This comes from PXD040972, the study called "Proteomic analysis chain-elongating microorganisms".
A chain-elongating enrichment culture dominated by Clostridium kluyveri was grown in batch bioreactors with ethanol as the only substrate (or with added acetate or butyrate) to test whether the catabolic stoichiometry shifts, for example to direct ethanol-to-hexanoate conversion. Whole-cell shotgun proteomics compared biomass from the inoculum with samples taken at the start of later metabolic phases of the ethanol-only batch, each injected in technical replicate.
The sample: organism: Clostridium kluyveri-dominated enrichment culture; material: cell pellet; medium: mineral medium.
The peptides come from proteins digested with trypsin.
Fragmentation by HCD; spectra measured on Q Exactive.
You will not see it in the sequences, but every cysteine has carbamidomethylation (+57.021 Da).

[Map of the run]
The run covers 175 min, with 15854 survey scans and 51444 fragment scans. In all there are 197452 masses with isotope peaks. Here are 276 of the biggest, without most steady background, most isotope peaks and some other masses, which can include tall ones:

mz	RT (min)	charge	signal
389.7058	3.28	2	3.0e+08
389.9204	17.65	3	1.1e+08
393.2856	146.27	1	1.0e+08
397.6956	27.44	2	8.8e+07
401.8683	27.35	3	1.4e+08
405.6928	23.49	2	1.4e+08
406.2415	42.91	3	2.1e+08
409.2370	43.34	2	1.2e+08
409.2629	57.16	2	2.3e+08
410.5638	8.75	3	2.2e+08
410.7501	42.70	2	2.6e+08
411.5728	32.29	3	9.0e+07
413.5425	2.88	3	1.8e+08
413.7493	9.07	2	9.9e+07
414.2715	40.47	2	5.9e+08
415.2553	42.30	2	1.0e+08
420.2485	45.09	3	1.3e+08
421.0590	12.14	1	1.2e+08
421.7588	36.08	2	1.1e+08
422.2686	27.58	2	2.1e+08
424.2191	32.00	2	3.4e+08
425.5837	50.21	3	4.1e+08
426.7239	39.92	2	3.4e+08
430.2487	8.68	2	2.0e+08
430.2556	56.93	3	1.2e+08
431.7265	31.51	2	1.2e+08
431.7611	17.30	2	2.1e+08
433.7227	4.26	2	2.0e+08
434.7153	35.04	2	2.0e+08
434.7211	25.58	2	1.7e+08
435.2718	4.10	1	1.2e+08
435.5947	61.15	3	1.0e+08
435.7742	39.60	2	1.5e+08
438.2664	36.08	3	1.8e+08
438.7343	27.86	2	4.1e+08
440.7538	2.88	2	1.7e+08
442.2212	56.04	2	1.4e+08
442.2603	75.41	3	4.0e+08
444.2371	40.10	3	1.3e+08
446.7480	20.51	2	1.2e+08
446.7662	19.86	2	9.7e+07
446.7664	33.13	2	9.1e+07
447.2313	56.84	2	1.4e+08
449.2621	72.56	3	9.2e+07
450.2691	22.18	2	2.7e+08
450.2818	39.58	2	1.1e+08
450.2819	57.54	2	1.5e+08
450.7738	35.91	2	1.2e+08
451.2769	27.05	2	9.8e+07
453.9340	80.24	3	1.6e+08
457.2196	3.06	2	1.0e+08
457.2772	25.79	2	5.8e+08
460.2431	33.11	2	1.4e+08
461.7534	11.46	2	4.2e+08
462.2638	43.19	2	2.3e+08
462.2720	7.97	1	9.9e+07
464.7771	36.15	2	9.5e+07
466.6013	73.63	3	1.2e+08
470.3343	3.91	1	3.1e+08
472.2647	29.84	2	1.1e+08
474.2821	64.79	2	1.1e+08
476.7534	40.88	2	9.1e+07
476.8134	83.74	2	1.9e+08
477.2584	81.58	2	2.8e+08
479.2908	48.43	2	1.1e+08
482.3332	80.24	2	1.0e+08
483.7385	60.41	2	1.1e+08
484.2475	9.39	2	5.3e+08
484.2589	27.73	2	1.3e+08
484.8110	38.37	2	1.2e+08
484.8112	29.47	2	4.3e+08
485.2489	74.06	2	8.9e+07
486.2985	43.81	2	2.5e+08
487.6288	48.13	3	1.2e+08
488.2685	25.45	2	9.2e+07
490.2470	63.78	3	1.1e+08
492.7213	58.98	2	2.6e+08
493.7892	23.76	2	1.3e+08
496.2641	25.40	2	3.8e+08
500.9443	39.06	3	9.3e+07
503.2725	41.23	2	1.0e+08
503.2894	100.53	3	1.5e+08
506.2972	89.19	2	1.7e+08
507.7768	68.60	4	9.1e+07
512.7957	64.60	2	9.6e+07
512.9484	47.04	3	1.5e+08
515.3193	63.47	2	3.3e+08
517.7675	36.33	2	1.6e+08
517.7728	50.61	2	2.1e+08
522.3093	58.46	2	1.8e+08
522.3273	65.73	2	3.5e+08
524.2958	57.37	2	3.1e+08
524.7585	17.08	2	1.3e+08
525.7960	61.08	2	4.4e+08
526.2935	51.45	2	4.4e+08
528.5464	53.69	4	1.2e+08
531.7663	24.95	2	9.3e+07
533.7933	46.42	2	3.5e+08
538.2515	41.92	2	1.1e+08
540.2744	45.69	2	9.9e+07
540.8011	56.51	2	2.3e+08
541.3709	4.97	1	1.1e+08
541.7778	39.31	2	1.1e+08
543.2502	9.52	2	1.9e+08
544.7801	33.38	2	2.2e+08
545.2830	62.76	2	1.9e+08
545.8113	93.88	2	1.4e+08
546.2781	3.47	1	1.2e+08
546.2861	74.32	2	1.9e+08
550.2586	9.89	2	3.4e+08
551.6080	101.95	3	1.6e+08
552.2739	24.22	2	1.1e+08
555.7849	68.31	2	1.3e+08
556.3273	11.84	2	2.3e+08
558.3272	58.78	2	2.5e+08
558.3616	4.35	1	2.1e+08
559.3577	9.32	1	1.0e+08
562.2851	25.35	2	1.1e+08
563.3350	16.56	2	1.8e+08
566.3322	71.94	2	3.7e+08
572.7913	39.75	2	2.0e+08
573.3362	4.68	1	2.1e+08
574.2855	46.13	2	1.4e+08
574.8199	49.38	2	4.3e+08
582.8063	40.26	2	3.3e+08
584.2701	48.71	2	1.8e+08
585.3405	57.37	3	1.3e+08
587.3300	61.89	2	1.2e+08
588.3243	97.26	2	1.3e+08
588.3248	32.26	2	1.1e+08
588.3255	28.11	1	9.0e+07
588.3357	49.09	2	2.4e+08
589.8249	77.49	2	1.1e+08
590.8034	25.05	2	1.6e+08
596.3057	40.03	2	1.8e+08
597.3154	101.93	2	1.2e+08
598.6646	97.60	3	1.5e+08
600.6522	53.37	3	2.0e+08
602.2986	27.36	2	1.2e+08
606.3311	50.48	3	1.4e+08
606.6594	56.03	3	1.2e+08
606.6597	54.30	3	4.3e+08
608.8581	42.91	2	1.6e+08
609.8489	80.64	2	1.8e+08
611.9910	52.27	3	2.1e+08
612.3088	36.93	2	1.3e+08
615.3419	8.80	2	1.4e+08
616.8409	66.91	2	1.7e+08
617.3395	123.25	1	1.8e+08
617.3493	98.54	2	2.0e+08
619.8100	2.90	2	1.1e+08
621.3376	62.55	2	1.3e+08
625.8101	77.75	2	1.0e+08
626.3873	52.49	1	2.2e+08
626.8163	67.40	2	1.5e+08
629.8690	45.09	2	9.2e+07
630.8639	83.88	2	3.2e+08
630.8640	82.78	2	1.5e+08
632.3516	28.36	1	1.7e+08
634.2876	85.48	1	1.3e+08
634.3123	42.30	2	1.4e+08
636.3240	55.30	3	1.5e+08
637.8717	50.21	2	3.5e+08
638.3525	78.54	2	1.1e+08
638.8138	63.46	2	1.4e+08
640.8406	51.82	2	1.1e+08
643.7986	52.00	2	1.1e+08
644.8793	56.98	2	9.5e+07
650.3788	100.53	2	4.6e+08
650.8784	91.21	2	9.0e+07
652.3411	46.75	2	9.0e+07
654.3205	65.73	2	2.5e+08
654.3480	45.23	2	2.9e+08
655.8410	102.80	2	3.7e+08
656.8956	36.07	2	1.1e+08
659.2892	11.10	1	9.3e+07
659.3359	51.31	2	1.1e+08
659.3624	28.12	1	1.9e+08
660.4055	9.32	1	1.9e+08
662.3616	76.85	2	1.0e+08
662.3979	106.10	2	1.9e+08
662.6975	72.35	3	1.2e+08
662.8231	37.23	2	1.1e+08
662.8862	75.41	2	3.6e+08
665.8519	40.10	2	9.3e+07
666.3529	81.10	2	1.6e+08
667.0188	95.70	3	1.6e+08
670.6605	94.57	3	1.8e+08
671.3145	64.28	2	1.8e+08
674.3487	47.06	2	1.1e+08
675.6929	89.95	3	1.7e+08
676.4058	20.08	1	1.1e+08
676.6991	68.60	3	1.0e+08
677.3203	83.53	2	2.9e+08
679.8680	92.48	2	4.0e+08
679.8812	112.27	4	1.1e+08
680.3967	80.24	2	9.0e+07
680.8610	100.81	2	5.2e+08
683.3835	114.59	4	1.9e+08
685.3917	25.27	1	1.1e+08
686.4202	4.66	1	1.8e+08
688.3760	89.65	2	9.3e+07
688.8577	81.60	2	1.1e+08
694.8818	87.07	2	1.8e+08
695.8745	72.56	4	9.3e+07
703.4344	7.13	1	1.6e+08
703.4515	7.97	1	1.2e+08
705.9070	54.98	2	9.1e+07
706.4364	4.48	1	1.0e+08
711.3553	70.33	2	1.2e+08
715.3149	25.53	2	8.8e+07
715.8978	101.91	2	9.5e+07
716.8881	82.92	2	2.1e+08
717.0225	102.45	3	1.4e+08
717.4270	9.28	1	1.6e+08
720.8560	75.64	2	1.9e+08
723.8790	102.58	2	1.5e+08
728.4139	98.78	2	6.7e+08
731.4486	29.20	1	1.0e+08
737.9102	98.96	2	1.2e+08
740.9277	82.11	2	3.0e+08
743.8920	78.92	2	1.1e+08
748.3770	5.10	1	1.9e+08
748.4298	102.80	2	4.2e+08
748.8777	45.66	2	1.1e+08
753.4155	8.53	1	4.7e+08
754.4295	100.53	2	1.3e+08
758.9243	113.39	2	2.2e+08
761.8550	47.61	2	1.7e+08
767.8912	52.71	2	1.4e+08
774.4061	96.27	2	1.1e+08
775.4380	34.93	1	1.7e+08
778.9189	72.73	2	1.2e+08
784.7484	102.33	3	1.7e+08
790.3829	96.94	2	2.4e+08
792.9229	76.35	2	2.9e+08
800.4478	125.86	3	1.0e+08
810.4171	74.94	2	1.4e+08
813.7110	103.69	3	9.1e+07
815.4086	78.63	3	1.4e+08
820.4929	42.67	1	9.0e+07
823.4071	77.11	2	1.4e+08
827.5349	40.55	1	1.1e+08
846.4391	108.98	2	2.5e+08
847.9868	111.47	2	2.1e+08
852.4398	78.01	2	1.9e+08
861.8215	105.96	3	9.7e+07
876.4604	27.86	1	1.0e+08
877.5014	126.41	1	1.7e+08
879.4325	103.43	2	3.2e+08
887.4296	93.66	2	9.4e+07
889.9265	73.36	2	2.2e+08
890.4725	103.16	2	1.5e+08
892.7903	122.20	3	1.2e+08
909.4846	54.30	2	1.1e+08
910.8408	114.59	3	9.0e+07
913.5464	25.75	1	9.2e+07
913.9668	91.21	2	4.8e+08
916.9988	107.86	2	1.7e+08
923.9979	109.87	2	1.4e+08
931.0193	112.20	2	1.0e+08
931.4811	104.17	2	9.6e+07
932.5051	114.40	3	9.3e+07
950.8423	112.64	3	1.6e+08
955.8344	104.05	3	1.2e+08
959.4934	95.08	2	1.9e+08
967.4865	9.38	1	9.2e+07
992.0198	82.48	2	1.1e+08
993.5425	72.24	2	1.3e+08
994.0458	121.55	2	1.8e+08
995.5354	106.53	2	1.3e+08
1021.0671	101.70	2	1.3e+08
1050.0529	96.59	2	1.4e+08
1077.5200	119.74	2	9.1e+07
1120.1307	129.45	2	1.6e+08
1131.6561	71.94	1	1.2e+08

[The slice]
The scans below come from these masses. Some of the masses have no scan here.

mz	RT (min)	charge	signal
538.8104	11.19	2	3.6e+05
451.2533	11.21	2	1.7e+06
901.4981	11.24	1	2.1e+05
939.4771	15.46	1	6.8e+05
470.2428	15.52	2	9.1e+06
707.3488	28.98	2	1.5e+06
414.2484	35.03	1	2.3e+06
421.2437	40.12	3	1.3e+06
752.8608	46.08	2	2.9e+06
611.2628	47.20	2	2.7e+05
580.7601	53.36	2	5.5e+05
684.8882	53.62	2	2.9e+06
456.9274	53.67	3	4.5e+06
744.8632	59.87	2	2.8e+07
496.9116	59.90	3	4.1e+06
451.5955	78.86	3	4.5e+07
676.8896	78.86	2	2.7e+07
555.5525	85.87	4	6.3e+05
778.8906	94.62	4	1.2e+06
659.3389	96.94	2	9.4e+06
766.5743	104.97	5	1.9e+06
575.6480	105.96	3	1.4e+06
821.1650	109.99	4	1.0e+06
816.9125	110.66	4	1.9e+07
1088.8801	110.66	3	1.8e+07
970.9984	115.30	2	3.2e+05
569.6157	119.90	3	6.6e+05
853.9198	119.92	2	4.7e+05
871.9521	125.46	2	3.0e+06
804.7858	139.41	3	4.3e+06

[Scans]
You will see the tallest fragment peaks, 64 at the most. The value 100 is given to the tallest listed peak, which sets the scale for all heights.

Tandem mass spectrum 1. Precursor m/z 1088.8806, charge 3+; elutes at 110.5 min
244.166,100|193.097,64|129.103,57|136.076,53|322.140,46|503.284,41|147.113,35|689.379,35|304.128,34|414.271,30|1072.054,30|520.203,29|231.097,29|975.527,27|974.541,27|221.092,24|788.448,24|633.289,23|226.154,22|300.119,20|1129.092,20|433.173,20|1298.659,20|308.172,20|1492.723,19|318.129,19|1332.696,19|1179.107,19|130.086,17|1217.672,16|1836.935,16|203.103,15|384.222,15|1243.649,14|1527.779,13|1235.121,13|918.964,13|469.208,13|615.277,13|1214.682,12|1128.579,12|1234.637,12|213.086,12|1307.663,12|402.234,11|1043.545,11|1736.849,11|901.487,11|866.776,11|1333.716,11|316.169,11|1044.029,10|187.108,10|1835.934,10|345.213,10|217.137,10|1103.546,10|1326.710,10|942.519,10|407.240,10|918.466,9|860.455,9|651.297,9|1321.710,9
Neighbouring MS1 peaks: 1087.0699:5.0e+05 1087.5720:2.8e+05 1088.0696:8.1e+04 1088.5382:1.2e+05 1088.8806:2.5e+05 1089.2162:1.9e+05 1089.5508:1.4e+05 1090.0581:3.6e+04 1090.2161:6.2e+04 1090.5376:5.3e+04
Candidate sequences:
#1 GYTESLQQTIGHIVMICDKDSVVSVTGTPK as its M+1 isotope - 95%
Identified fragments: y1-H2O = 129.103 | y1-NH3 = 130.086 | Imm-Y = 136.076 | y1 = 147.113 | int. SV = 187.108 | a2 = 193.097 | int. TE-CO = 203.103 | int. TE-H2O = 213.086 | b2 = 221.092 | y2-H2O = 226.154 | int. TE = 231.097 | y2 = 244.166 | int. TES-H2O = 300.119 | b3-H2O = 304.128 | int. IGH = 308.172 | int. TES = 318.129 | b3 = 322.140 | y3 = 345.213 | y4-H2O = 384.222 | y4 = 402.234 | int. GHIV = 407.240 | b4-H2O = 433.173 | y5 = 503.284 | b5-H2O = 520.203 | b6-H2O = 633.289 | b6 = 651.297 | y7 = 689.379 | y8 = 788.448 | y17++ = 918.466 | y17++ M+1 = 918.964 | y10 = 974.541 | y19++ = 1043.545 | y20++ = 1072.054 | b10-H2O = 1103.546 | y21++ = 1128.579 | y22++ = 1179.107 | y12 = 1217.672 | y23-NH3++ = 1234.637 | y24-NH3++ = 1298.659 | y13 = 1332.696 | y14 = 1492.723 | b14 = 1527.779 | y16 = 1736.849 | y17 = 1835.934 | y17 M+1 = 1836.935

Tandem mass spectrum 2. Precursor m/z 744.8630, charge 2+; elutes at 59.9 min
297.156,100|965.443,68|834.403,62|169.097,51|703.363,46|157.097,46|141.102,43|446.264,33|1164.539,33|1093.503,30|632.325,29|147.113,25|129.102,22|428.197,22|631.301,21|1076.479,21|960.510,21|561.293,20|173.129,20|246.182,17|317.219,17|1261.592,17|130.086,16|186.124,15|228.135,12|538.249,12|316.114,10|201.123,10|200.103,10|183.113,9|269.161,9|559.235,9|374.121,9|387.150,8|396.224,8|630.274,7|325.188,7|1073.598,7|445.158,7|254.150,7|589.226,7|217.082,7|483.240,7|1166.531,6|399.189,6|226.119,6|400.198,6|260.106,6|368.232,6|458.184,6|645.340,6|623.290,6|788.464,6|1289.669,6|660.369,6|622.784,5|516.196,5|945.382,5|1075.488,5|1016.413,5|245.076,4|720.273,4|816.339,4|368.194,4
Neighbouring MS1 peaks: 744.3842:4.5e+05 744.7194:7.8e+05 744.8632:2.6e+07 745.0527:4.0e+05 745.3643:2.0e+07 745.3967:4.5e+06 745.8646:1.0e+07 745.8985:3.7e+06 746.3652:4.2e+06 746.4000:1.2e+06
Candidate sequences:
#1 VGAPAQMMAADEAVK - 99%
Identified fragments: a2 = 129.102 | y1-NH3 = 130.086 | int. AP-CO = 141.102 | y1 = 147.113 | b2 = 157.097 | int. AP = 169.097 | int. AQ = 200.103 | int. DE-CO = 217.082 | int. GAP = 226.119 | b3 = 228.135 | int. DE = 245.076 | y2 = 246.182 | int. QM = 260.106 | int. PAQ = 297.156 | int. ADE = 316.114 | y3 = 317.219 | b4 = 325.188 | int. APAQ = 368.194 | a5 = 368.232 | int. AADE = 387.150 | b5 = 396.224 | int. PAQM = 428.197 | y4 = 446.264 | y10-H2O++ = 538.249 | int. PAQMM = 559.235 | y5 = 561.293 | y12-NH3++ = 622.784 | y12-NH3++ M+1 = 623.290 | int. PAQMMA = 630.274 | y12++ = 631.301 | y6 = 632.325 | y7 = 703.363 | y8 = 834.403 | y9 = 965.443 | y10-H2O = 1075.488 | y10-NH3 = 1076.479 | y10 = 1093.503 | y11 = 1164.539 | y12 = 1261.592

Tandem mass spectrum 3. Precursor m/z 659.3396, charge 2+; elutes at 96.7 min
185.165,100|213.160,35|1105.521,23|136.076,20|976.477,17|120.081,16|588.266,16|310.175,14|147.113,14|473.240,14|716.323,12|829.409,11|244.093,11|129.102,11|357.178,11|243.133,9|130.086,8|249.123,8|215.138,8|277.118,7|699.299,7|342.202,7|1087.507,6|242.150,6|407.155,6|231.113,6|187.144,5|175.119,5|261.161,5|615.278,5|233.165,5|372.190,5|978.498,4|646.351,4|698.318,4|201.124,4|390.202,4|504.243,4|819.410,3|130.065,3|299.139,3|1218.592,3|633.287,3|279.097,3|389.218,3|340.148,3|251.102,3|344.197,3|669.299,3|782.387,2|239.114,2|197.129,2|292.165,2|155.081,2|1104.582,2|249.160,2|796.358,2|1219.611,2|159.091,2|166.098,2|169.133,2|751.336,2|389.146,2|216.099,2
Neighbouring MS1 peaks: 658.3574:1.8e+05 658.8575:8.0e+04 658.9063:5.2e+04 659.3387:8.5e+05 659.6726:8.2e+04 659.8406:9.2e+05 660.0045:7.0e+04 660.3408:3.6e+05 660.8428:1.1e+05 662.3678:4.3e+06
Candidate sequences:
#1 VIEFLQDYYK - 99%
Identified fragments: Imm-F = 120.081 | y1-H2O = 129.102 | y1-NH3 = 130.086 | Imm-Y = 136.076 | y1 = 147.113 | a2 = 185.165 | b2 = 213.160 | int. IE-CO = 215.138 | int. QD-CO = 216.099 | int. FL-CO = 233.165 | int. LQ = 242.150 | int. IE = 243.133 | int. QD = 244.093 | int. EF-CO = 249.123 | int. DY-CO = 251.102 | int. FL = 261.161 | int. EF = 277.118 | int. DY = 279.097 | y2-H2O = 292.165 | y2 = 310.175 | b3 = 342.202 | int. LQD = 357.178 | int. IEF-H2O = 372.190 | int. FLQ = 389.218 | int. IEF = 390.202 | int. QDY = 407.155 | y3 = 473.240 | int. FLQD = 504.243 | y4 = 588.266 | y5-H2O = 698.318 | y5-NH3 = 699.299 | y5 = 716.323 | y6 = 829.409 | y7 = 976.477 | y8-H2O = 1087.507 | y8 = 1105.521 | y9 = 1218.592

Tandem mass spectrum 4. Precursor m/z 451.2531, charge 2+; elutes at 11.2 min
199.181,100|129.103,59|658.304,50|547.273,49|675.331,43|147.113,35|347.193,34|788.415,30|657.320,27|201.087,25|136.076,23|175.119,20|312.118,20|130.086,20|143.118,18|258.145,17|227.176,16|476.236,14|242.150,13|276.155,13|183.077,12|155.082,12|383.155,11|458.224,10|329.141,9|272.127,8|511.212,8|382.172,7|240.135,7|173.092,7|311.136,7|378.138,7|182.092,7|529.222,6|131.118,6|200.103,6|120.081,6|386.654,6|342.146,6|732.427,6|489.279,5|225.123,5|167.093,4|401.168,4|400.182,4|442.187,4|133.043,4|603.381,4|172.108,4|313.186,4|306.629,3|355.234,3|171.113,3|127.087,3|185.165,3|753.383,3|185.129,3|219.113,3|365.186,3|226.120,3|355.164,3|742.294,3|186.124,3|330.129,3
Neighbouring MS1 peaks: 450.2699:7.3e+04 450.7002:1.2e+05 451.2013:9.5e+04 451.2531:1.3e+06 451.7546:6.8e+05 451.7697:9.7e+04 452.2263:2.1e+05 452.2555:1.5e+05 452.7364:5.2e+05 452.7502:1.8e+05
Candidate sequences:
#1 ILQAEAEK - 99%
Identified fragments: y1-H2O = 129.103 | y1-NH3 = 130.086 | y1 = 147.113 | int. QA-CO = 172.108 | int. AE-CO = 173.092 | int. AE-H2O = 183.077 | a2 = 199.181 | int. QA = 200.103 | int. AE = 201.087 | b2 = 227.176 | int. LQ = 242.150 | y2-H2O = 258.145 | y2 = 276.155 | int. EAE-H2O = 312.118 | int. LQA = 313.186 | int. EAE = 330.129 | y3 = 347.193 | b3 = 355.234 | int. QAEA = 400.182 | int. AEAE = 401.168 | y4-H2O = 458.224 | y4 = 476.236 | y5 = 547.273 | y6-H2O = 657.320 | y6-NH3 = 658.304 | y6 = 675.331 | y7 = 788.415

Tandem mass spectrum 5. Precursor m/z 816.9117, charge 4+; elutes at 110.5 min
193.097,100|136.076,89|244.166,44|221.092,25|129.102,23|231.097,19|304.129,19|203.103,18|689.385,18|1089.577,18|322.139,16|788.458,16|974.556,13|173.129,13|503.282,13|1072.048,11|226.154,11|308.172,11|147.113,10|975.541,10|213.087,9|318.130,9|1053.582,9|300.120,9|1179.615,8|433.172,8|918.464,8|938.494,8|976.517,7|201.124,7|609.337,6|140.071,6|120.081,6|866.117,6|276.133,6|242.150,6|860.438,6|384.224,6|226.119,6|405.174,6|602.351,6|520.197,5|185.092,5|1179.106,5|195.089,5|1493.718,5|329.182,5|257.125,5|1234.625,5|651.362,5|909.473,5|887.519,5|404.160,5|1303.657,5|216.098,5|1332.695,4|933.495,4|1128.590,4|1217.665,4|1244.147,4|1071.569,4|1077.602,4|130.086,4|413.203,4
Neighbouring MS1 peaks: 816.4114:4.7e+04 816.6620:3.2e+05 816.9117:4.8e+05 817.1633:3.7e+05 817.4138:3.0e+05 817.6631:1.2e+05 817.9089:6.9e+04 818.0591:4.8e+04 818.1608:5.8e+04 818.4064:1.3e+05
Candidate sequences:
#1 GYTESLQQTIGHIVMICDKDSVVSVTGTPK as its M+1 isotope - 90%
Identified fragments: y1-H2O = 129.102 | y1-NH3 = 130.086 | Imm-Y = 136.076 | y1 = 147.113 | int. SL-CO = 173.129 | a2 = 193.097 | int. GH = 195.089 | int. SL = 201.124 | int. TE-CO = 203.103 | int. TE-H2O = 213.087 | b2 = 221.092 | y2-H2O = 226.154 | int. TE = 231.097 | int. LQ = 242.150 | y2 = 244.166 | int. QQ = 257.125 | int. TES-H2O = 300.120 | b3-H2O = 304.129 | int. IGH = 308.172 | int. TES = 318.130 | b3 = 322.139 | int. SLQ = 329.182 | y4-H2O = 384.224 | int. CDK = 404.160 | b4-H2O = 433.172 | y5 = 503.282 | b5-H2O = 520.197 | y6 = 602.351 | y12++ = 609.337 | y7 = 689.385 | y8 = 788.458 | y9 = 887.519 | y25+++ = 909.473 | y17++ = 918.464 | y26+++ = 938.494 | y10 = 974.556 | y11-H2O = 1071.569 | y20++ = 1072.048 | y11 = 1089.577 | y21++ = 1128.590 | y22++ = 1179.106 | y22++ M+1 = 1179.615 | y12 = 1217.665 | y23-NH3++ = 1234.625 | y13 = 1332.695

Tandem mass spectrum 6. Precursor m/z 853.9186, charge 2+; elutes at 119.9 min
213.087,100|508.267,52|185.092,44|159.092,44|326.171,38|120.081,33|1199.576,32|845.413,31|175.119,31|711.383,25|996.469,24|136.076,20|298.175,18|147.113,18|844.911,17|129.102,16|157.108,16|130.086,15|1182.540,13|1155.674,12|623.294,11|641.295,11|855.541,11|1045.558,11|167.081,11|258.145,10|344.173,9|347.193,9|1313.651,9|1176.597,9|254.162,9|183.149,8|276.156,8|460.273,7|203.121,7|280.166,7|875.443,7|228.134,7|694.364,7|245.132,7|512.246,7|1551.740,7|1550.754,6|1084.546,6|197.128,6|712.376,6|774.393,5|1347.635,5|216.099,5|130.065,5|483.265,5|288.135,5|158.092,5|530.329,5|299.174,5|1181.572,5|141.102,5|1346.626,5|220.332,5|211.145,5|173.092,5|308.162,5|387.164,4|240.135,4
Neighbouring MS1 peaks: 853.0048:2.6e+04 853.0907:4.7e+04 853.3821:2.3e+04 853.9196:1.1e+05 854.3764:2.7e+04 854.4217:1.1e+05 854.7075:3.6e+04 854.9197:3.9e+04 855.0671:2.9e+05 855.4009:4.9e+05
Candidate sequences:
#1 RPASLADLMEDFWR - 99%
Identified fragments: Imm-F = 120.081 | y1-H2O = 157.108 | y1-NH3 = 158.092 | Imm-W = 159.092 | y1 = 175.119 | int. LM = 245.132 | b2 = 254.162 | y2-NH3 = 344.173 | b7-H2O++ = 347.193 | y3 = 508.267 | y4 = 623.294 | b7 = 711.383 | parent-H2O++ = 844.911 | parent-NH3++ = 845.413 | y7 = 996.469 | b10 = 1084.546 | b11-H2O = 1181.572 | y9 = 1182.540 | b11 = 1199.576 | y13 = 1550.754

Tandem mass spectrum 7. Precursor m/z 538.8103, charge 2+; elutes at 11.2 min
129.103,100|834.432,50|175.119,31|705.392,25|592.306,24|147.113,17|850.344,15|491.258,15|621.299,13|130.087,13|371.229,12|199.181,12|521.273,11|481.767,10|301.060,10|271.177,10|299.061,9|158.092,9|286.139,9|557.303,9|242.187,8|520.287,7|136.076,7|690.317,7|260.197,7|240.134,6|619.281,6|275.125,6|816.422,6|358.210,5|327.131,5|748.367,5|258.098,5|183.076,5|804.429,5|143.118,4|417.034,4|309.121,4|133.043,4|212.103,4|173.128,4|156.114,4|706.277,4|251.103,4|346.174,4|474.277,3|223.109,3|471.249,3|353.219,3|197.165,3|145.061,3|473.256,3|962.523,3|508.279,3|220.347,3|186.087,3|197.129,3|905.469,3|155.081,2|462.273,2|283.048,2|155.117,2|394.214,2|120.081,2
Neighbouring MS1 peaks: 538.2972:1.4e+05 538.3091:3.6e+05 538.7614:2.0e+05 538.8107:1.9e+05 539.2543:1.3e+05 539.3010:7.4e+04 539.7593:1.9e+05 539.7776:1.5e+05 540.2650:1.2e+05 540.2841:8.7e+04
Candidate sequences:
#1 IKELTGATSR as its M+1 isotope - 99%
Identified fragments: y1-NH3 = 158.092 | y1 = 175.119 | b2 = 242.187 | y3-NH3 = 346.174 | b3-H2O = 353.219 | b3 = 371.229 | y9++ = 481.767 | y5 = 491.258 | y6 = 592.306 | y7 = 705.392 | y8-H2O = 816.422 | y8 = 834.432 | y9 = 962.523

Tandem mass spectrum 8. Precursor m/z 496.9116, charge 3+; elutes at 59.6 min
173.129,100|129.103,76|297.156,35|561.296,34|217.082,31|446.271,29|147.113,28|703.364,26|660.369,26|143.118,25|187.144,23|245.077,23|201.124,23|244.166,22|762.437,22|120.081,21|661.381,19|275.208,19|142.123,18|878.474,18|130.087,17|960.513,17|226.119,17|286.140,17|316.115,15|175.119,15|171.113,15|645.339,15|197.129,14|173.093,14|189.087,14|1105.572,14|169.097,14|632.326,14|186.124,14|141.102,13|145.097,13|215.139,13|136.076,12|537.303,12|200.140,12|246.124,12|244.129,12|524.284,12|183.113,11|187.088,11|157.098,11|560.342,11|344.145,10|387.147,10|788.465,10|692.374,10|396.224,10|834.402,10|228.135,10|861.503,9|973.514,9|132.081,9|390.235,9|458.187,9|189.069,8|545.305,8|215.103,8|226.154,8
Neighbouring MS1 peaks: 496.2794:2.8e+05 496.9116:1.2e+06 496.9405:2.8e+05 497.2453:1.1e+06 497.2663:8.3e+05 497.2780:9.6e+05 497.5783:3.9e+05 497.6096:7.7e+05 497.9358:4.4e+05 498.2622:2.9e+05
Same neutral mass as scan 2, at another charge and at about the same time. The peaks in common include that scan's b2, b3, b5, y1, y6, y7 and y8.
Candidate sequences:
#1 VGAPAQMMAADEAVK - 99%
Identified fragments: a2 = 129.103 | y1-NH3 = 130.087 | y1 = 147.113 | b2 = 157.098 | a3 = 200.140 | int. GAP = 226.119 | b3 = 228.135 | int. PAQ = 297.156 | int. ADE = 316.115 | b5 = 396.224 | b6 = 524.284 | y6 = 632.326 | y7 = 703.364 | y8 = 834.402

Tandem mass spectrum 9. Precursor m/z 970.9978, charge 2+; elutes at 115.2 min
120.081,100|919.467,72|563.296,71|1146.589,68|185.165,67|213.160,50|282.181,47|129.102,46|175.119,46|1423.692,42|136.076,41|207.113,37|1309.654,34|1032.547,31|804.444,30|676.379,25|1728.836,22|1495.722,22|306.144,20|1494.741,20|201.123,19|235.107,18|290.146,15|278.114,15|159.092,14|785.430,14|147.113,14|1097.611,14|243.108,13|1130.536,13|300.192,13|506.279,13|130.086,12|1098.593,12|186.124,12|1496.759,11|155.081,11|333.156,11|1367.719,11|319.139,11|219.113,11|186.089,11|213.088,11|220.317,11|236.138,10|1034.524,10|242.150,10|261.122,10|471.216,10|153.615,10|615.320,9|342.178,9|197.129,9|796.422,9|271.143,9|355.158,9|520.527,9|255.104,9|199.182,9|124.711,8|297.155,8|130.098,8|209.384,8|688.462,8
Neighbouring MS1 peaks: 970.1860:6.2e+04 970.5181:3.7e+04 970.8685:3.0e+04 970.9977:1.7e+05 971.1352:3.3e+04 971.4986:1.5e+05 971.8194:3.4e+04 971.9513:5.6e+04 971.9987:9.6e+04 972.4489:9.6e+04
Candidate sequences:
#1 VISFANYNIDQIGSMIR - 99%
Identified fragments: Imm-F = 120.081 | Imm-Y = 136.076 | y1 = 175.119 | a2 = 185.165 | int. AN = 186.089 | int. IS = 201.123 | int. SF-CO = 207.113 | b2 = 213.160 | int. FA = 219.113 | int. SF = 235.107 | int. QI = 242.150 | int. NY = 278.114 | b3-H2O = 282.181 | b3 = 300.192 | int. SFA = 306.144 | int. FAN = 333.156 | int. NIDQ = 471.216 | y4 = 506.279 | y5 = 563.296 | b6-NH3 = 615.320 | y6 = 676.379 | y7 = 804.444 | y8 = 919.467 | y9 = 1032.547 | y10 = 1146.589 | y11 = 1309.654 | y12 = 1423.692 | y13 = 1494.741 | y15 = 1728.836

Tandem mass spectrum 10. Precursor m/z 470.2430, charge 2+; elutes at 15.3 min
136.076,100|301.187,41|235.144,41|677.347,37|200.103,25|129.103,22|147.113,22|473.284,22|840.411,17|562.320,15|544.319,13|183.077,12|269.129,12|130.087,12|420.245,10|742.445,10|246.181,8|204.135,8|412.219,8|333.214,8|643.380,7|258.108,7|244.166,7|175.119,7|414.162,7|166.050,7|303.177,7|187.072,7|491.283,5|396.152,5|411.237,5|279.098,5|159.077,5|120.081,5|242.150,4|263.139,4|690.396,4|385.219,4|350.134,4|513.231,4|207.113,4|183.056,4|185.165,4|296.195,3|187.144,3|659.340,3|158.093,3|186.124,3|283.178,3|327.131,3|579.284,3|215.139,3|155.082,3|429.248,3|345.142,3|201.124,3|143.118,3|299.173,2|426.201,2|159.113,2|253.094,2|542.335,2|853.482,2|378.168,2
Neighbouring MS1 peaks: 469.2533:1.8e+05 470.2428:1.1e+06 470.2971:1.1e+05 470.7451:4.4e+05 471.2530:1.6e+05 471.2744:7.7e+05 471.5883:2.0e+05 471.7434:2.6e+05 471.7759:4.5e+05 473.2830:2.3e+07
Candidate sequences:
#1 VYDAASSVK - 99%
Identified fragments: y1-H2O = 129.103 | y1-NH3 = 130.087 | Imm-Y = 136.076 | y1 = 147.113 | int. AS = 159.077 | int. DA = 187.072 | a2 = 235.144 | y2 = 246.181 | int. DAA = 258.108 | b2 = 263.139 | int. YD = 279.098 | y3 = 333.214 | int. DAAS = 345.142 | int. YDA = 350.134 | b3 = 378.168 | y4 = 420.245 | y5 = 491.283 | y6 = 562.320 | y7-H2O = 659.340 | y7 = 677.347 | y8 = 840.411

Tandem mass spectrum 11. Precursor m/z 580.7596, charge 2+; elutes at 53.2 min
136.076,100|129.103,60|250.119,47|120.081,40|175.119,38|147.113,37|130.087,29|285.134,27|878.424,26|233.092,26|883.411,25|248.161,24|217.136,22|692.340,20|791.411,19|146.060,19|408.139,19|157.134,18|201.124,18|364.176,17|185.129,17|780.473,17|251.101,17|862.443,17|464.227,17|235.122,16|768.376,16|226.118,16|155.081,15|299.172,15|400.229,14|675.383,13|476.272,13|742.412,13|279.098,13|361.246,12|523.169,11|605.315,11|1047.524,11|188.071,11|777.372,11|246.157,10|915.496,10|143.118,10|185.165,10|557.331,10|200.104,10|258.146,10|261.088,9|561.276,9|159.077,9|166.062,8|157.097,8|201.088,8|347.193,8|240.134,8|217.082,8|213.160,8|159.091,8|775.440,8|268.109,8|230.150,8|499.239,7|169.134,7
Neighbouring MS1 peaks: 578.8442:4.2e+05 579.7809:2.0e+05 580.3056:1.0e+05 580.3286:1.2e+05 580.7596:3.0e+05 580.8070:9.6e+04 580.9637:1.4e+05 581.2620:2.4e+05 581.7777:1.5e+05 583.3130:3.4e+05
Candidate sequences:
#1 NYDYEDLTK - 99%
Identified fragments: y1-H2O = 129.103 | y1-NH3 = 130.087 | Imm-Y = 136.076 | y1 = 147.113 | y2-H2O = 230.150 | y2 = 248.161 | a2 = 250.119 | b2-NH3 = 261.088 | y3 = 361.246 | int. DYE = 408.139 | y4 = 476.272 | int. DYED = 523.169 | y5 = 605.315 | y6 = 768.376 | y7 = 883.411

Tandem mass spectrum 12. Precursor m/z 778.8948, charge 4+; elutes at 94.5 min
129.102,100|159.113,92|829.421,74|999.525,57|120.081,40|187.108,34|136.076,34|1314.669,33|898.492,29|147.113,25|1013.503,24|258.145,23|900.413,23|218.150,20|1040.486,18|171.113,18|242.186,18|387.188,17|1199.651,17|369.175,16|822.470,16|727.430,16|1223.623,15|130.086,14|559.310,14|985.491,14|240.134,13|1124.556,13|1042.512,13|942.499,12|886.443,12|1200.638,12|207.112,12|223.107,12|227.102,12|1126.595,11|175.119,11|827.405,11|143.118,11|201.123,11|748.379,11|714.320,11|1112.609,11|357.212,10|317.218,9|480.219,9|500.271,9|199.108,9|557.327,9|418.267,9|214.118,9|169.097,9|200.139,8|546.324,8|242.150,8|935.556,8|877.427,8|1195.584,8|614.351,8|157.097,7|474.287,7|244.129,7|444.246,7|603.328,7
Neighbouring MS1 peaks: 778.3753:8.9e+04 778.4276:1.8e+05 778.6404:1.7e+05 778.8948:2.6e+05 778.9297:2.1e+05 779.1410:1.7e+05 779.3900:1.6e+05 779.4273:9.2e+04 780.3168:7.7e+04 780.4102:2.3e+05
Candidate sequences:
#1 SVAYIDHNILQSGPENADDHLYIQTVAK as its M+1 isotope - 80%
#2 SVAYIDHNILQSGPEN[Deamidated]ADDHLYIQTVAK - 10%
Deamidation and a 13C precursor both add about 1 Da.
Identified fragments for the leading candidate: y1-H2O = 129.102 | y1-NH3 = 130.086 | Imm-Y = 136.076 | y1 = 147.113 | y3++ = 159.113 | b2-H2O = 169.097 | b2 = 187.108 | y2-H2O = 200.139 | y2-NH3 = 201.123 | y2 = 218.150 | b3-H2O = 240.134 | b3 = 258.145 | y3 = 317.218 | y4 = 418.267 | int. IDHN = 480.219 | y5 = 546.324 | b14++ = 748.379 | y7 = 822.470 | y16-NH3++ = 877.427 | b8 = 900.413 | y8 = 935.556 | b9 = 1013.503 | b10 = 1126.595

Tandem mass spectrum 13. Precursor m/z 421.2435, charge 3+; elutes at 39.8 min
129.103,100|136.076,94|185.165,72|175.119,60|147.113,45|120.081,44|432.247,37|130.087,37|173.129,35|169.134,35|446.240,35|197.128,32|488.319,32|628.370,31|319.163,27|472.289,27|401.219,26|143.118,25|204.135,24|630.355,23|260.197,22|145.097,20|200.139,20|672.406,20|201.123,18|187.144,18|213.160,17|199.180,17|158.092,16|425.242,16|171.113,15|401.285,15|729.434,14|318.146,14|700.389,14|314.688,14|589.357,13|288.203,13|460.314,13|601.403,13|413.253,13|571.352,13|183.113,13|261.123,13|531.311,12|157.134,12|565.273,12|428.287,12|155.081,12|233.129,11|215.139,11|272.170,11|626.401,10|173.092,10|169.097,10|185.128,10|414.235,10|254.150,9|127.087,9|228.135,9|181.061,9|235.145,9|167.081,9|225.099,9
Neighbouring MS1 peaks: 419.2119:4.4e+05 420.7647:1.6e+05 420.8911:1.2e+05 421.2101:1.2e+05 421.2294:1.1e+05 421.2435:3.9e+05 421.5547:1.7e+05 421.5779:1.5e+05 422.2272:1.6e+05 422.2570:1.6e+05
Candidate sequences:
#1 KGPYVQESLLK - 99%
Identified fragments: y1-H2O = 129.103 | y1-NH3 = 130.087 | Imm-Y = 136.076 | y1 = 147.113 | b2-NH3 = 169.097 | y3++ = 187.144 | y2 = 260.197 | int. GPY = 318.146 | b4 = 446.240 | y4 = 460.314 | y5-H2O = 571.352 | y5 = 589.357 | y6-NH3 = 700.389

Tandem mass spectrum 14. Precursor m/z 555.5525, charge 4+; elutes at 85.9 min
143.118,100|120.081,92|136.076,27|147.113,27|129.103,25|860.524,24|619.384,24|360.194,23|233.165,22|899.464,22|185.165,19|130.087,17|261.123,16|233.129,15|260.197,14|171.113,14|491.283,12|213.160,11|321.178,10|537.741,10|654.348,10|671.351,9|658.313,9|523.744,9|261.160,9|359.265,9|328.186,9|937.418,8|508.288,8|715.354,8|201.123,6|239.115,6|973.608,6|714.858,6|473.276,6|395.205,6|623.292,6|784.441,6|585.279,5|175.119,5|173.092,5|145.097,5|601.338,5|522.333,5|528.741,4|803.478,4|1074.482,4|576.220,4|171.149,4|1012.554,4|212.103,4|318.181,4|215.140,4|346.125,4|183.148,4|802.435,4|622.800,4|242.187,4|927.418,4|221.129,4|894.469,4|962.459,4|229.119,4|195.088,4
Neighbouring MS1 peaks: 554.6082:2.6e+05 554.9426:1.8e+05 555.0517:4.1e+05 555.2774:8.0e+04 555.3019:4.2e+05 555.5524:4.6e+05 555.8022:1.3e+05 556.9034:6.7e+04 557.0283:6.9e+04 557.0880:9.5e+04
Candidate sequences:
#1 GIFLTHGHEDHIGALPYVLK as its M+2 isotope - 90%
Identified fragments: Imm-F = 120.081 | y1-H2O = 129.103 | y1-NH3 = 130.087 | Imm-Y = 136.076 | a2 = 143.118 | y1 = 147.113 | b2 = 171.113 | int. VL-CO = 185.165 | int. HG = 195.088 | int. VL = 213.160 | int. LT = 215.140 | int. PY-CO = 233.129 | int. IF-CO = 233.165 | int. TH = 239.115 | y2-H2O = 242.187 | y2 = 260.197 | int. PY = 261.123 | int. IF = 261.160 | b3 = 318.181 | y3 = 359.265 | int. PYV = 360.194 | int. LPYV = 473.276 | y4 = 522.333 | y5 = 619.384 | b11++ = 622.800 | y8 = 860.524 | y9 = 973.608

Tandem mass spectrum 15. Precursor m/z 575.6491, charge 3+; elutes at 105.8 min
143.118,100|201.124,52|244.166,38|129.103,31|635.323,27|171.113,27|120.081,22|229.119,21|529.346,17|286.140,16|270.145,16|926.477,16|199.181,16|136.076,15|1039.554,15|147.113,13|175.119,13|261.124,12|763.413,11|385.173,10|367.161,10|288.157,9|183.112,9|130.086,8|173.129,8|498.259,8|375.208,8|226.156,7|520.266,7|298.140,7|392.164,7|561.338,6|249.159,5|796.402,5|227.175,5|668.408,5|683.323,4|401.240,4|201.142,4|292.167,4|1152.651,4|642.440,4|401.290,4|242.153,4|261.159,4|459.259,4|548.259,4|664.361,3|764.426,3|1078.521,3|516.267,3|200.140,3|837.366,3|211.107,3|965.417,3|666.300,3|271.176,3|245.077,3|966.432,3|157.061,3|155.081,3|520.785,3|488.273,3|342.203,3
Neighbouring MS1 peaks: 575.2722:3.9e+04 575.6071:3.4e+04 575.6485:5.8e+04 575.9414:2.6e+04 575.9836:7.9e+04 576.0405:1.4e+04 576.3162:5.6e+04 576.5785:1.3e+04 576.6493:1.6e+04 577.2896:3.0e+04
Candidate sequences:
#1 GLDLSSILYKPYMPK - 99%
Identified fragments: y1-H2O = 129.103 | y1-NH3 = 130.086 | Imm-Y = 136.076 | a2 = 143.118 | y1 = 147.113 | b2 = 171.113 | int. LS-CO = 173.129 | int. LS-H2O = 183.112 | int. IL-CO = 199.181 | int. LS = 201.124 | y2-H2O = 226.156 | int. IL = 227.175 | int. LD = 229.119 | y2 = 244.166 | y4-NH3++ = 261.124 | int. LSS-H2O = 270.145 | b3 = 286.140 | int. LSS = 288.157 | int. YK = 292.167 | int. LDL = 342.203 | y3 = 375.208 | int. PYM = 392.164 | int. LSSI = 401.240 | y5 = 635.323 | y6 = 763.413 | y7 = 926.477 | y9 = 1152.651

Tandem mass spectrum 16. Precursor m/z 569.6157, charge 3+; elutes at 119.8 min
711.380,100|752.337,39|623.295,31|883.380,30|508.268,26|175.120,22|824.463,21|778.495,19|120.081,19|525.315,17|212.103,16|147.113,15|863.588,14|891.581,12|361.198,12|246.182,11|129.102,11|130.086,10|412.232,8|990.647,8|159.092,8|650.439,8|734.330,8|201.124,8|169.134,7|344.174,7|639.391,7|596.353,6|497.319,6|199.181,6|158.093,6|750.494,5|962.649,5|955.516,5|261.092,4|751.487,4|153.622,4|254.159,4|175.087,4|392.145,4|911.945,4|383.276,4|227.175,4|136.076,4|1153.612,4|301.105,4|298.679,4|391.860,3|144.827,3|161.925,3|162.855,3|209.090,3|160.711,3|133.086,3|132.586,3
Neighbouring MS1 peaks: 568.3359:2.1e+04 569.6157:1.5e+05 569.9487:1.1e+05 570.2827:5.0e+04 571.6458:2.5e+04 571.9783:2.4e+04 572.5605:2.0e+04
The same neutral mass as scan 6, in a different charge state and at about the same time. The peaks in common include that scan's b2, b7, y1, y3 and y4.
Candidate sequences:
#1 RPASLADLMEDFWR - 99%
Identified fragments: Imm-F = 120.081 | y1-NH3 = 158.093 | Imm-W = 159.092 | y1 = 175.120 | int. SL = 201.124 | b2 = 254.159 | int. ME = 261.092 | b6++ = 298.679 | y2-NH3 = 344.174 | y2 = 361.198 | int. EDF = 392.145 | b4 = 412.232 | a5 = 497.319 | y3 = 508.268 | b5 = 525.315 | b6 = 596.353 | y4 = 623.295 | b7 = 711.380 | y5-H2O = 734.330 | y5 = 752.337 | b8 = 824.463 | y6 = 883.380

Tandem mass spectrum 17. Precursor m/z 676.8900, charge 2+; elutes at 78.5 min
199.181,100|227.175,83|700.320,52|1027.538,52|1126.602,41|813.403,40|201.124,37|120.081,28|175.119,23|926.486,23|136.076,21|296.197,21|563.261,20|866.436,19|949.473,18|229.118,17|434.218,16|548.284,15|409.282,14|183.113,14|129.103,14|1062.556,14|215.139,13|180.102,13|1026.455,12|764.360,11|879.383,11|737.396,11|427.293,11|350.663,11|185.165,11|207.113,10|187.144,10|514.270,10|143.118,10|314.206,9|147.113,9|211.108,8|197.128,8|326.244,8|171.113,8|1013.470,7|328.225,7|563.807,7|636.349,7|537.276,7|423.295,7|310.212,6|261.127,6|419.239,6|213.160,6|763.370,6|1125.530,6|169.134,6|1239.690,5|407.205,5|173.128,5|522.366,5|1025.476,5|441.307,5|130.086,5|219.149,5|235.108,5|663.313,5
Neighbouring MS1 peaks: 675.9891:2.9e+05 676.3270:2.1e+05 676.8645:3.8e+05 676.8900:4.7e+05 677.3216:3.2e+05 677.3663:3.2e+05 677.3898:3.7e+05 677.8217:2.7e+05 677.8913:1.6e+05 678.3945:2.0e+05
Candidate sequences:
#1 ILVTLLHEMQR - 99%
Identified fragments: int. VT-CO = 173.128 | y1 = 175.119 | int. VT-H2O = 183.113 | int. LV-CO = 185.165 | int. TL-CO = 187.144 | int. TL-H2O = 197.128 | a2 = 199.181 | int. VT = 201.124 | int. LV = 213.160 | int. TL = 215.139 | b2 = 227.175 | int. LVT-H2O = 296.197 | int. TLL-H2O = 310.212 | int. LVT = 314.206 | b3 = 326.244 | int. TLL = 328.225 | y5++ = 350.663 | y6++ = 407.205 | b4-H2O = 409.282 | b4 = 427.293 | y3 = 434.218 | y8++ = 514.270 | b5-H2O = 522.366 | y4 = 563.261 | y9++ = 563.807 | y5 = 700.320 | y6 = 813.403 | y7 = 926.486 | y8 = 1027.538 | y9 = 1126.602 | y10 = 1239.690

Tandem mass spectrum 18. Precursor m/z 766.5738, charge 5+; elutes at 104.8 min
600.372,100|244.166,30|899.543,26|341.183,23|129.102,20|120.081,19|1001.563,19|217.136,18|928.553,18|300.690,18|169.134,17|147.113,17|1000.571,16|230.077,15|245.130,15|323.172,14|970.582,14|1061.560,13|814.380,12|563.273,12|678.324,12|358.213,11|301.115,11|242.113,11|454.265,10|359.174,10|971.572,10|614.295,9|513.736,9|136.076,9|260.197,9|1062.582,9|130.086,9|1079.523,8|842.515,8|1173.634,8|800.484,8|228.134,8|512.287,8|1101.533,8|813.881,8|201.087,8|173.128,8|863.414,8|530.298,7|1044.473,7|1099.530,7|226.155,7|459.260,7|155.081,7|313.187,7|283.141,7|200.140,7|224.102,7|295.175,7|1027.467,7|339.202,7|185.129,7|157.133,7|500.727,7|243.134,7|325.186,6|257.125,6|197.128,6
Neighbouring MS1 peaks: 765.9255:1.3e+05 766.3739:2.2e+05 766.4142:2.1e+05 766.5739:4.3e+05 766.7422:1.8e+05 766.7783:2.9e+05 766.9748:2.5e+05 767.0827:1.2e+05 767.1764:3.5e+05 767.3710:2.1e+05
Candidate sequences:
#1 DKHAFEGGSAVQQAEAVMADEDNEKEIGASIPGSVIK as its M+1 isotope - 85%
#2 DKHAFEGGSAVQQAEAVMADEDN[Deamidated]EKEIGASIPGSVIK - 5%
Deamidation and a 13C precursor both add about 1 Da.
Identified fragments for the leading candidate: Imm-F = 120.081 | y1-H2O = 129.102 | y1-NH3 = 130.086 | y1 = 147.113 | int. PGS-H2O = 224.102 | int. PGS = 242.113 | y2 = 260.197 | y6++ = 300.690 | int. PGSV = 341.183 | int. PGSVI = 454.265 | b10++ = 500.727 | y6 = 600.372 | b12++ = 614.295 | b13++ = 678.324 | y8 = 800.484 | b16++ = 813.881 | b16++ M+1 = 814.380 | b17++ = 863.414 | y10 = 928.553 | b11 = 1099.530

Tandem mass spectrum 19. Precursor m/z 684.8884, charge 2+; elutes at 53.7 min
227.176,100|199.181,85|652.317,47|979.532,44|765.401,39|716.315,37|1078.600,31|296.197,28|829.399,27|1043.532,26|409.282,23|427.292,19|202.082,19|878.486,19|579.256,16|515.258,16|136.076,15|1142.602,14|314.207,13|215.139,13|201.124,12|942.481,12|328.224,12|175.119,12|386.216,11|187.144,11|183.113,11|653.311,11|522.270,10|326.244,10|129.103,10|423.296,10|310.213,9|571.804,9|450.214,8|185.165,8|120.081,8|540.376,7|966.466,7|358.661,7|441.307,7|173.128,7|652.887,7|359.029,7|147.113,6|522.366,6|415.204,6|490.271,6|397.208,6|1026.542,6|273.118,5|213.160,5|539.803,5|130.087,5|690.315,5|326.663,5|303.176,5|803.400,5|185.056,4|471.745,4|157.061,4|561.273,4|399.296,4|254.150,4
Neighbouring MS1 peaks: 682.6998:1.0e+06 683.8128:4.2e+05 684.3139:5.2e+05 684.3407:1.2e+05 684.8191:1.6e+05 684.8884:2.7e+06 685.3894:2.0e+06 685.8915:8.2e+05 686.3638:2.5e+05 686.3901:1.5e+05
Compared with scan 17, the neutral mass is about 16.00 Da heavier. The peaks in common include that scan's b2, b3, b4 and y1. Shifted by that mass, divided by the ion's charge: scan 17's y3 to 450.214, y4 to 579.256, y5 to 716.315, y5++ to 358.661, y6 to 829.399.
Candidate sequences:
#1 ILVTLLHEM[Oxidation]QR - 99%
Identified fragments: int. VT-CO = 173.128 | y1 = 175.119 | int. VT-H2O = 183.113 | int. LV-CO = 185.165 | int. TL-CO = 187.144 | a2 = 199.181 | int. VT = 201.124 | int. LV = 213.160 | int. TL = 215.139 | b2 = 227.176 | int. LVT-H2O = 296.197 | y2 = 303.176 | int. TLL-H2O = 310.213 | int. LVT = 314.207 | b3 = 326.244 | y5-CH4SO++ = 326.663 | int. TLL = 328.224 | y5++ = 358.661 | y3-CH4SO = 386.216 | a4 = 399.296 | b4-H2O = 409.282 | y6++ = 415.204 | b4 = 427.292 | y3 = 450.214 | y7++ = 471.745 | y8-CH4SO++ = 490.271 | y4-CH4SO = 515.258 | y8++ = 522.270 | b5-H2O = 522.366 | y9-CH4SO++ = 539.803 | b5 = 540.376 | y9++ = 571.804 | y4 = 579.256 | y5-CH4SO = 652.317 | parent-CH4SO++ = 652.887 | y5 = 716.315 | y6-CH4SO = 765.401 | y6 = 829.399 | y7-CH4SO = 878.486 | y7 = 942.481 | y8-CH4SO = 979.532 | y8 = 1043.532 | y9-CH4SO = 1078.600 | y9 = 1142.602

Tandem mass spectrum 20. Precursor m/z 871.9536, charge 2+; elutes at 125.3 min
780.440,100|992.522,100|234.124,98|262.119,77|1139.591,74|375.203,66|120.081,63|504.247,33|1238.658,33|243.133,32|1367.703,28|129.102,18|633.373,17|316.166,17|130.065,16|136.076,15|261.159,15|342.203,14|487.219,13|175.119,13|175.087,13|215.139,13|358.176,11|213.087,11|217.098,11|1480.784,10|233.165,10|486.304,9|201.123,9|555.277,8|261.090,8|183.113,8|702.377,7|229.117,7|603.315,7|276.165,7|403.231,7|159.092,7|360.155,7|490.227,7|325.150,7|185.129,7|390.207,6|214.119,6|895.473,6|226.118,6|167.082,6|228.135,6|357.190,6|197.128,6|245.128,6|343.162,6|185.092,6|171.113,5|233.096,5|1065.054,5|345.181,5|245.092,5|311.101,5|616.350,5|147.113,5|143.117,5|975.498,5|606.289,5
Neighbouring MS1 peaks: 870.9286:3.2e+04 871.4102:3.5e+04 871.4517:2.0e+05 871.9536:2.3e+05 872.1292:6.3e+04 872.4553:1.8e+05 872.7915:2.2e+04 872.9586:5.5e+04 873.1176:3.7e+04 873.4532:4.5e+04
Candidate sequences:
#1 NFIEVFPDFPFITR as its M+1 isotope - 99%
Identified fragments: Imm-F = 120.081 | y1 = 175.119 | int. PD-CO = 185.092 | int. IT-H2O = 197.128 | int. EV-CO = 201.123 | int. PD = 213.087 | int. IT = 215.139 | int. EV = 229.117 | int. FI-CO = 233.165 | a2 = 234.124 | int. IE = 243.133 | b2-NH3 = 245.092 | int. FP = 245.128 | int. FI = 261.159 | b2 = 262.119 | y2 = 276.165 | int. IEV = 342.203 | b3-H2O = 357.190 | b3-NH3 = 358.176 | int. FPD = 360.155 | b3 = 375.203 | b4-NH3 = 487.219 | b4 = 504.247 | b5 = 603.315 | y5-NH3 = 616.350 | y5 = 633.373 | y6 = 780.440 | y7 = 895.473 | y8-NH3 = 975.498 | y8 = 992.522 | y9 = 1139.591 | y10 = 1238.658 | y11 = 1367.703 | y12 = 1480.784

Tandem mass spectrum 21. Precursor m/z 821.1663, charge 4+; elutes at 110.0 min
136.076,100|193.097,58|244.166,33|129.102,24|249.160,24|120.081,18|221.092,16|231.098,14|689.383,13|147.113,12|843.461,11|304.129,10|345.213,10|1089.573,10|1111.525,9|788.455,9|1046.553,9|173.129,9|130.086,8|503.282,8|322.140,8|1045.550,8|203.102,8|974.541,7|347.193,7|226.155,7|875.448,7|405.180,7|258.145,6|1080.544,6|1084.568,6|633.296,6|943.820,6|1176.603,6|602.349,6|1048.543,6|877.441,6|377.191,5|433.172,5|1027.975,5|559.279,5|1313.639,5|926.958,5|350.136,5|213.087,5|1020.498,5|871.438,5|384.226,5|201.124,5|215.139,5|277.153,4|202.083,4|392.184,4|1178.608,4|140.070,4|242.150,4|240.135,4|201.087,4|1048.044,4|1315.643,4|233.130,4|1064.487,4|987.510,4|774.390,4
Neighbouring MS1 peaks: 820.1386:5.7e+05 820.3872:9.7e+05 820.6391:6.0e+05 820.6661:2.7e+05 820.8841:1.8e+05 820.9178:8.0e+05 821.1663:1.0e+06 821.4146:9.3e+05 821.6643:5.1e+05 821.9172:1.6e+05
Candidate sequences:
#1 GYTESLQQTIGHIVM[Oxidation]ICDKDSVVSVTGTPK as its M+2 isotope - 85%
#2 none of these - 15%
Identified fragments: y1-H2O = 129.102 | y1-NH3 = 130.086 | Imm-Y = 136.076 | y1 = 147.113 | int. SL-CO = 173.129 | a2 = 193.097 | int. SL = 201.124 | int. TE-CO = 203.102 | int. TE-H2O = 213.087 | int. TI = 215.139 | b2 = 221.092 | y2-H2O = 226.155 | int. TE = 231.098 | int. VTG-H2O = 240.135 | int. LQ = 242.150 | y2 = 244.166 | int. VTG = 258.145 | b3-H2O = 304.129 | b3 = 322.140 | y3 = 345.213 | y4-H2O = 384.226 | b4-H2O = 433.172 | y5 = 503.282 | y6 = 602.349 | b6-H2O = 633.296 | y7 = 689.383 | y8 = 788.455 | y26+++ = 943.820 | y10 = 974.541 | y11 = 1089.573 | y22-NH3++ = 1178.608 | b12 = 1315.643

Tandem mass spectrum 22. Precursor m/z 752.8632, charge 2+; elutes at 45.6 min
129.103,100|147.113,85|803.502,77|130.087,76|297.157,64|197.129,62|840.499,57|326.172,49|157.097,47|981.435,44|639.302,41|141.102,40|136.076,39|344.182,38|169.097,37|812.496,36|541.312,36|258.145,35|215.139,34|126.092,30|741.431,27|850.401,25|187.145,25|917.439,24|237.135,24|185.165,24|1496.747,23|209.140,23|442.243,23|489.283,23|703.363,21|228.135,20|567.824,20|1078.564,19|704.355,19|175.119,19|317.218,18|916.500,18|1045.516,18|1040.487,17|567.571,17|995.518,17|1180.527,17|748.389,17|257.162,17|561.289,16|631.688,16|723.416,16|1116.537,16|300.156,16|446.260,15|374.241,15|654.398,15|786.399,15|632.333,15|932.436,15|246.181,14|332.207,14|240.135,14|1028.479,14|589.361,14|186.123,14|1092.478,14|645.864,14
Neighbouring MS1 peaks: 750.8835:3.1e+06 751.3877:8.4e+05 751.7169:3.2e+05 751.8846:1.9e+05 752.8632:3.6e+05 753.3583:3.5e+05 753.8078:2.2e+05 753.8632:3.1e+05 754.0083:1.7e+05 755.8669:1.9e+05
Relative to scan 8, the neutral mass is about 16.00 Da heavier. Recurring here: that scan's b2, b3, y1, y6 and y7. Moved by the same mass: scan 8's y8 to 850.401.
Candidate sequences:
#1 VGAPAQMM[Oxidation]AADEAVK - 95%
Identified fragments: a2 = 129.103 | y1-NH3 = 130.087 | y1 = 147.113 | b2 = 157.097 | b3 = 228.135 | int. APA = 240.135 | y2 = 246.181 | int. PAQ = 297.157 | int. EAV = 300.156 | y3 = 317.218 | y4 = 446.260 | y5 = 561.289 | y6 = 632.333 | y12++ = 639.302 | y7 = 703.363 | y8-CH4SO = 786.399 | y8 = 850.401 | y9-CH4SO = 917.439 | y9 = 981.435 | y10-NH3 = 1092.478 | y11-CH4SO = 1116.537 | y11 = 1180.527

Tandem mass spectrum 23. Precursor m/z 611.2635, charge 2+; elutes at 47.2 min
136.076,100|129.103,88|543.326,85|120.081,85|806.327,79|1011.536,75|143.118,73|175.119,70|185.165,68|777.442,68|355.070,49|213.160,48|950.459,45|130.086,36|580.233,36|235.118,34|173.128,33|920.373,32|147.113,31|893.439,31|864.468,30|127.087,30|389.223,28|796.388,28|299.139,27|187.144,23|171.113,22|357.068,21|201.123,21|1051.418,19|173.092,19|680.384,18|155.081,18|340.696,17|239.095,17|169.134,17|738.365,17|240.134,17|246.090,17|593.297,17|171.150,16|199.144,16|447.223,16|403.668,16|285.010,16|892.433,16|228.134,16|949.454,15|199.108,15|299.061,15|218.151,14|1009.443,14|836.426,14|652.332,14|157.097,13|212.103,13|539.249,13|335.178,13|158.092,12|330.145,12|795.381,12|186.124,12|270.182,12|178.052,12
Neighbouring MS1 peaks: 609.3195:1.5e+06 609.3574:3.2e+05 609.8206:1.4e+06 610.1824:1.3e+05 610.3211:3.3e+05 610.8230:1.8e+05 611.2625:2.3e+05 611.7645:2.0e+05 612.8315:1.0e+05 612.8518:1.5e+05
Candidate sequences:
#1 GIMNPENMCR - 99%
Identified fragments: a2 = 143.118 | y1-NH3 = 158.092 | b2 = 171.113 | y1 = 175.119 | y6++ = 403.668 | y4 = 580.233 | y6 = 806.327 | y7 = 920.373 | y8 = 1051.418

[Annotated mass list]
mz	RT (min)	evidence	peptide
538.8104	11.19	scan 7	IKELTGATSR as its M+1 isotope
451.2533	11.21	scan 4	ILQAEAEK
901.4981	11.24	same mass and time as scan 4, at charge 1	ILQAEAEK
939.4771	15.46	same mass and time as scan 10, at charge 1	VYDAASSVK
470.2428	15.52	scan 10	VYDAASSVK
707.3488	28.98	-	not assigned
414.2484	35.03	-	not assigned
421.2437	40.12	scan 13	KGPYVQESLLK
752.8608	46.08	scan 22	VGAPAQMM[Oxidation]AADEAVK
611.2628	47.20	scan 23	GIMNPENMCR
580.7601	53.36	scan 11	NYDYEDLTK
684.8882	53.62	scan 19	ILVTLLHEM[Oxidation]QR
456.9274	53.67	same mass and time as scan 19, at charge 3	ILVTLLHEM[Oxidation]QR
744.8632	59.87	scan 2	VGAPAQMMAADEAVK
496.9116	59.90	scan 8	VGAPAQMMAADEAVK
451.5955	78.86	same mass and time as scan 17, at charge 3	ILVTLLHEMQR
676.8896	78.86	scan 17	ILVTLLHEMQR
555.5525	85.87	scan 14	GIFLTHGHEDHIGALPYVLK as its M+2 isotope
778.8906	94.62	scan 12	SVAYIDHNILQSGPENADDHLYIQTVAK as its M+1 isotope (uncertain)
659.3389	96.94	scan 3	VIEFLQDYYK
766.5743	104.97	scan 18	DKHAFEGGSAVQQAEAVMADEDNEKEIGASIPGSVIK as its M+1 isotope
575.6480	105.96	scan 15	GLDLSSILYKPYMPK
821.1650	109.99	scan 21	GYTESLQQTIGHIVM[Oxidation]ICDKDSVVSVTGTPK as its M+2 isotope
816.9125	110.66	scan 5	GYTESLQQTIGHIVMICDKDSVVSVTGTPK as its M+1 isotope
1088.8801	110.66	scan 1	GYTESLQQTIGHIVMICDKDSVVSVTGTPK as its M+1 isotope
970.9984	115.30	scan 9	VISFANYNIDQIGSMIR
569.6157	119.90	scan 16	RPASLADLMEDFWR
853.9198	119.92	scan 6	RPASLADLMEDFWR
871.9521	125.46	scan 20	NFIEVFPDFPFITR as its M+1 isotope
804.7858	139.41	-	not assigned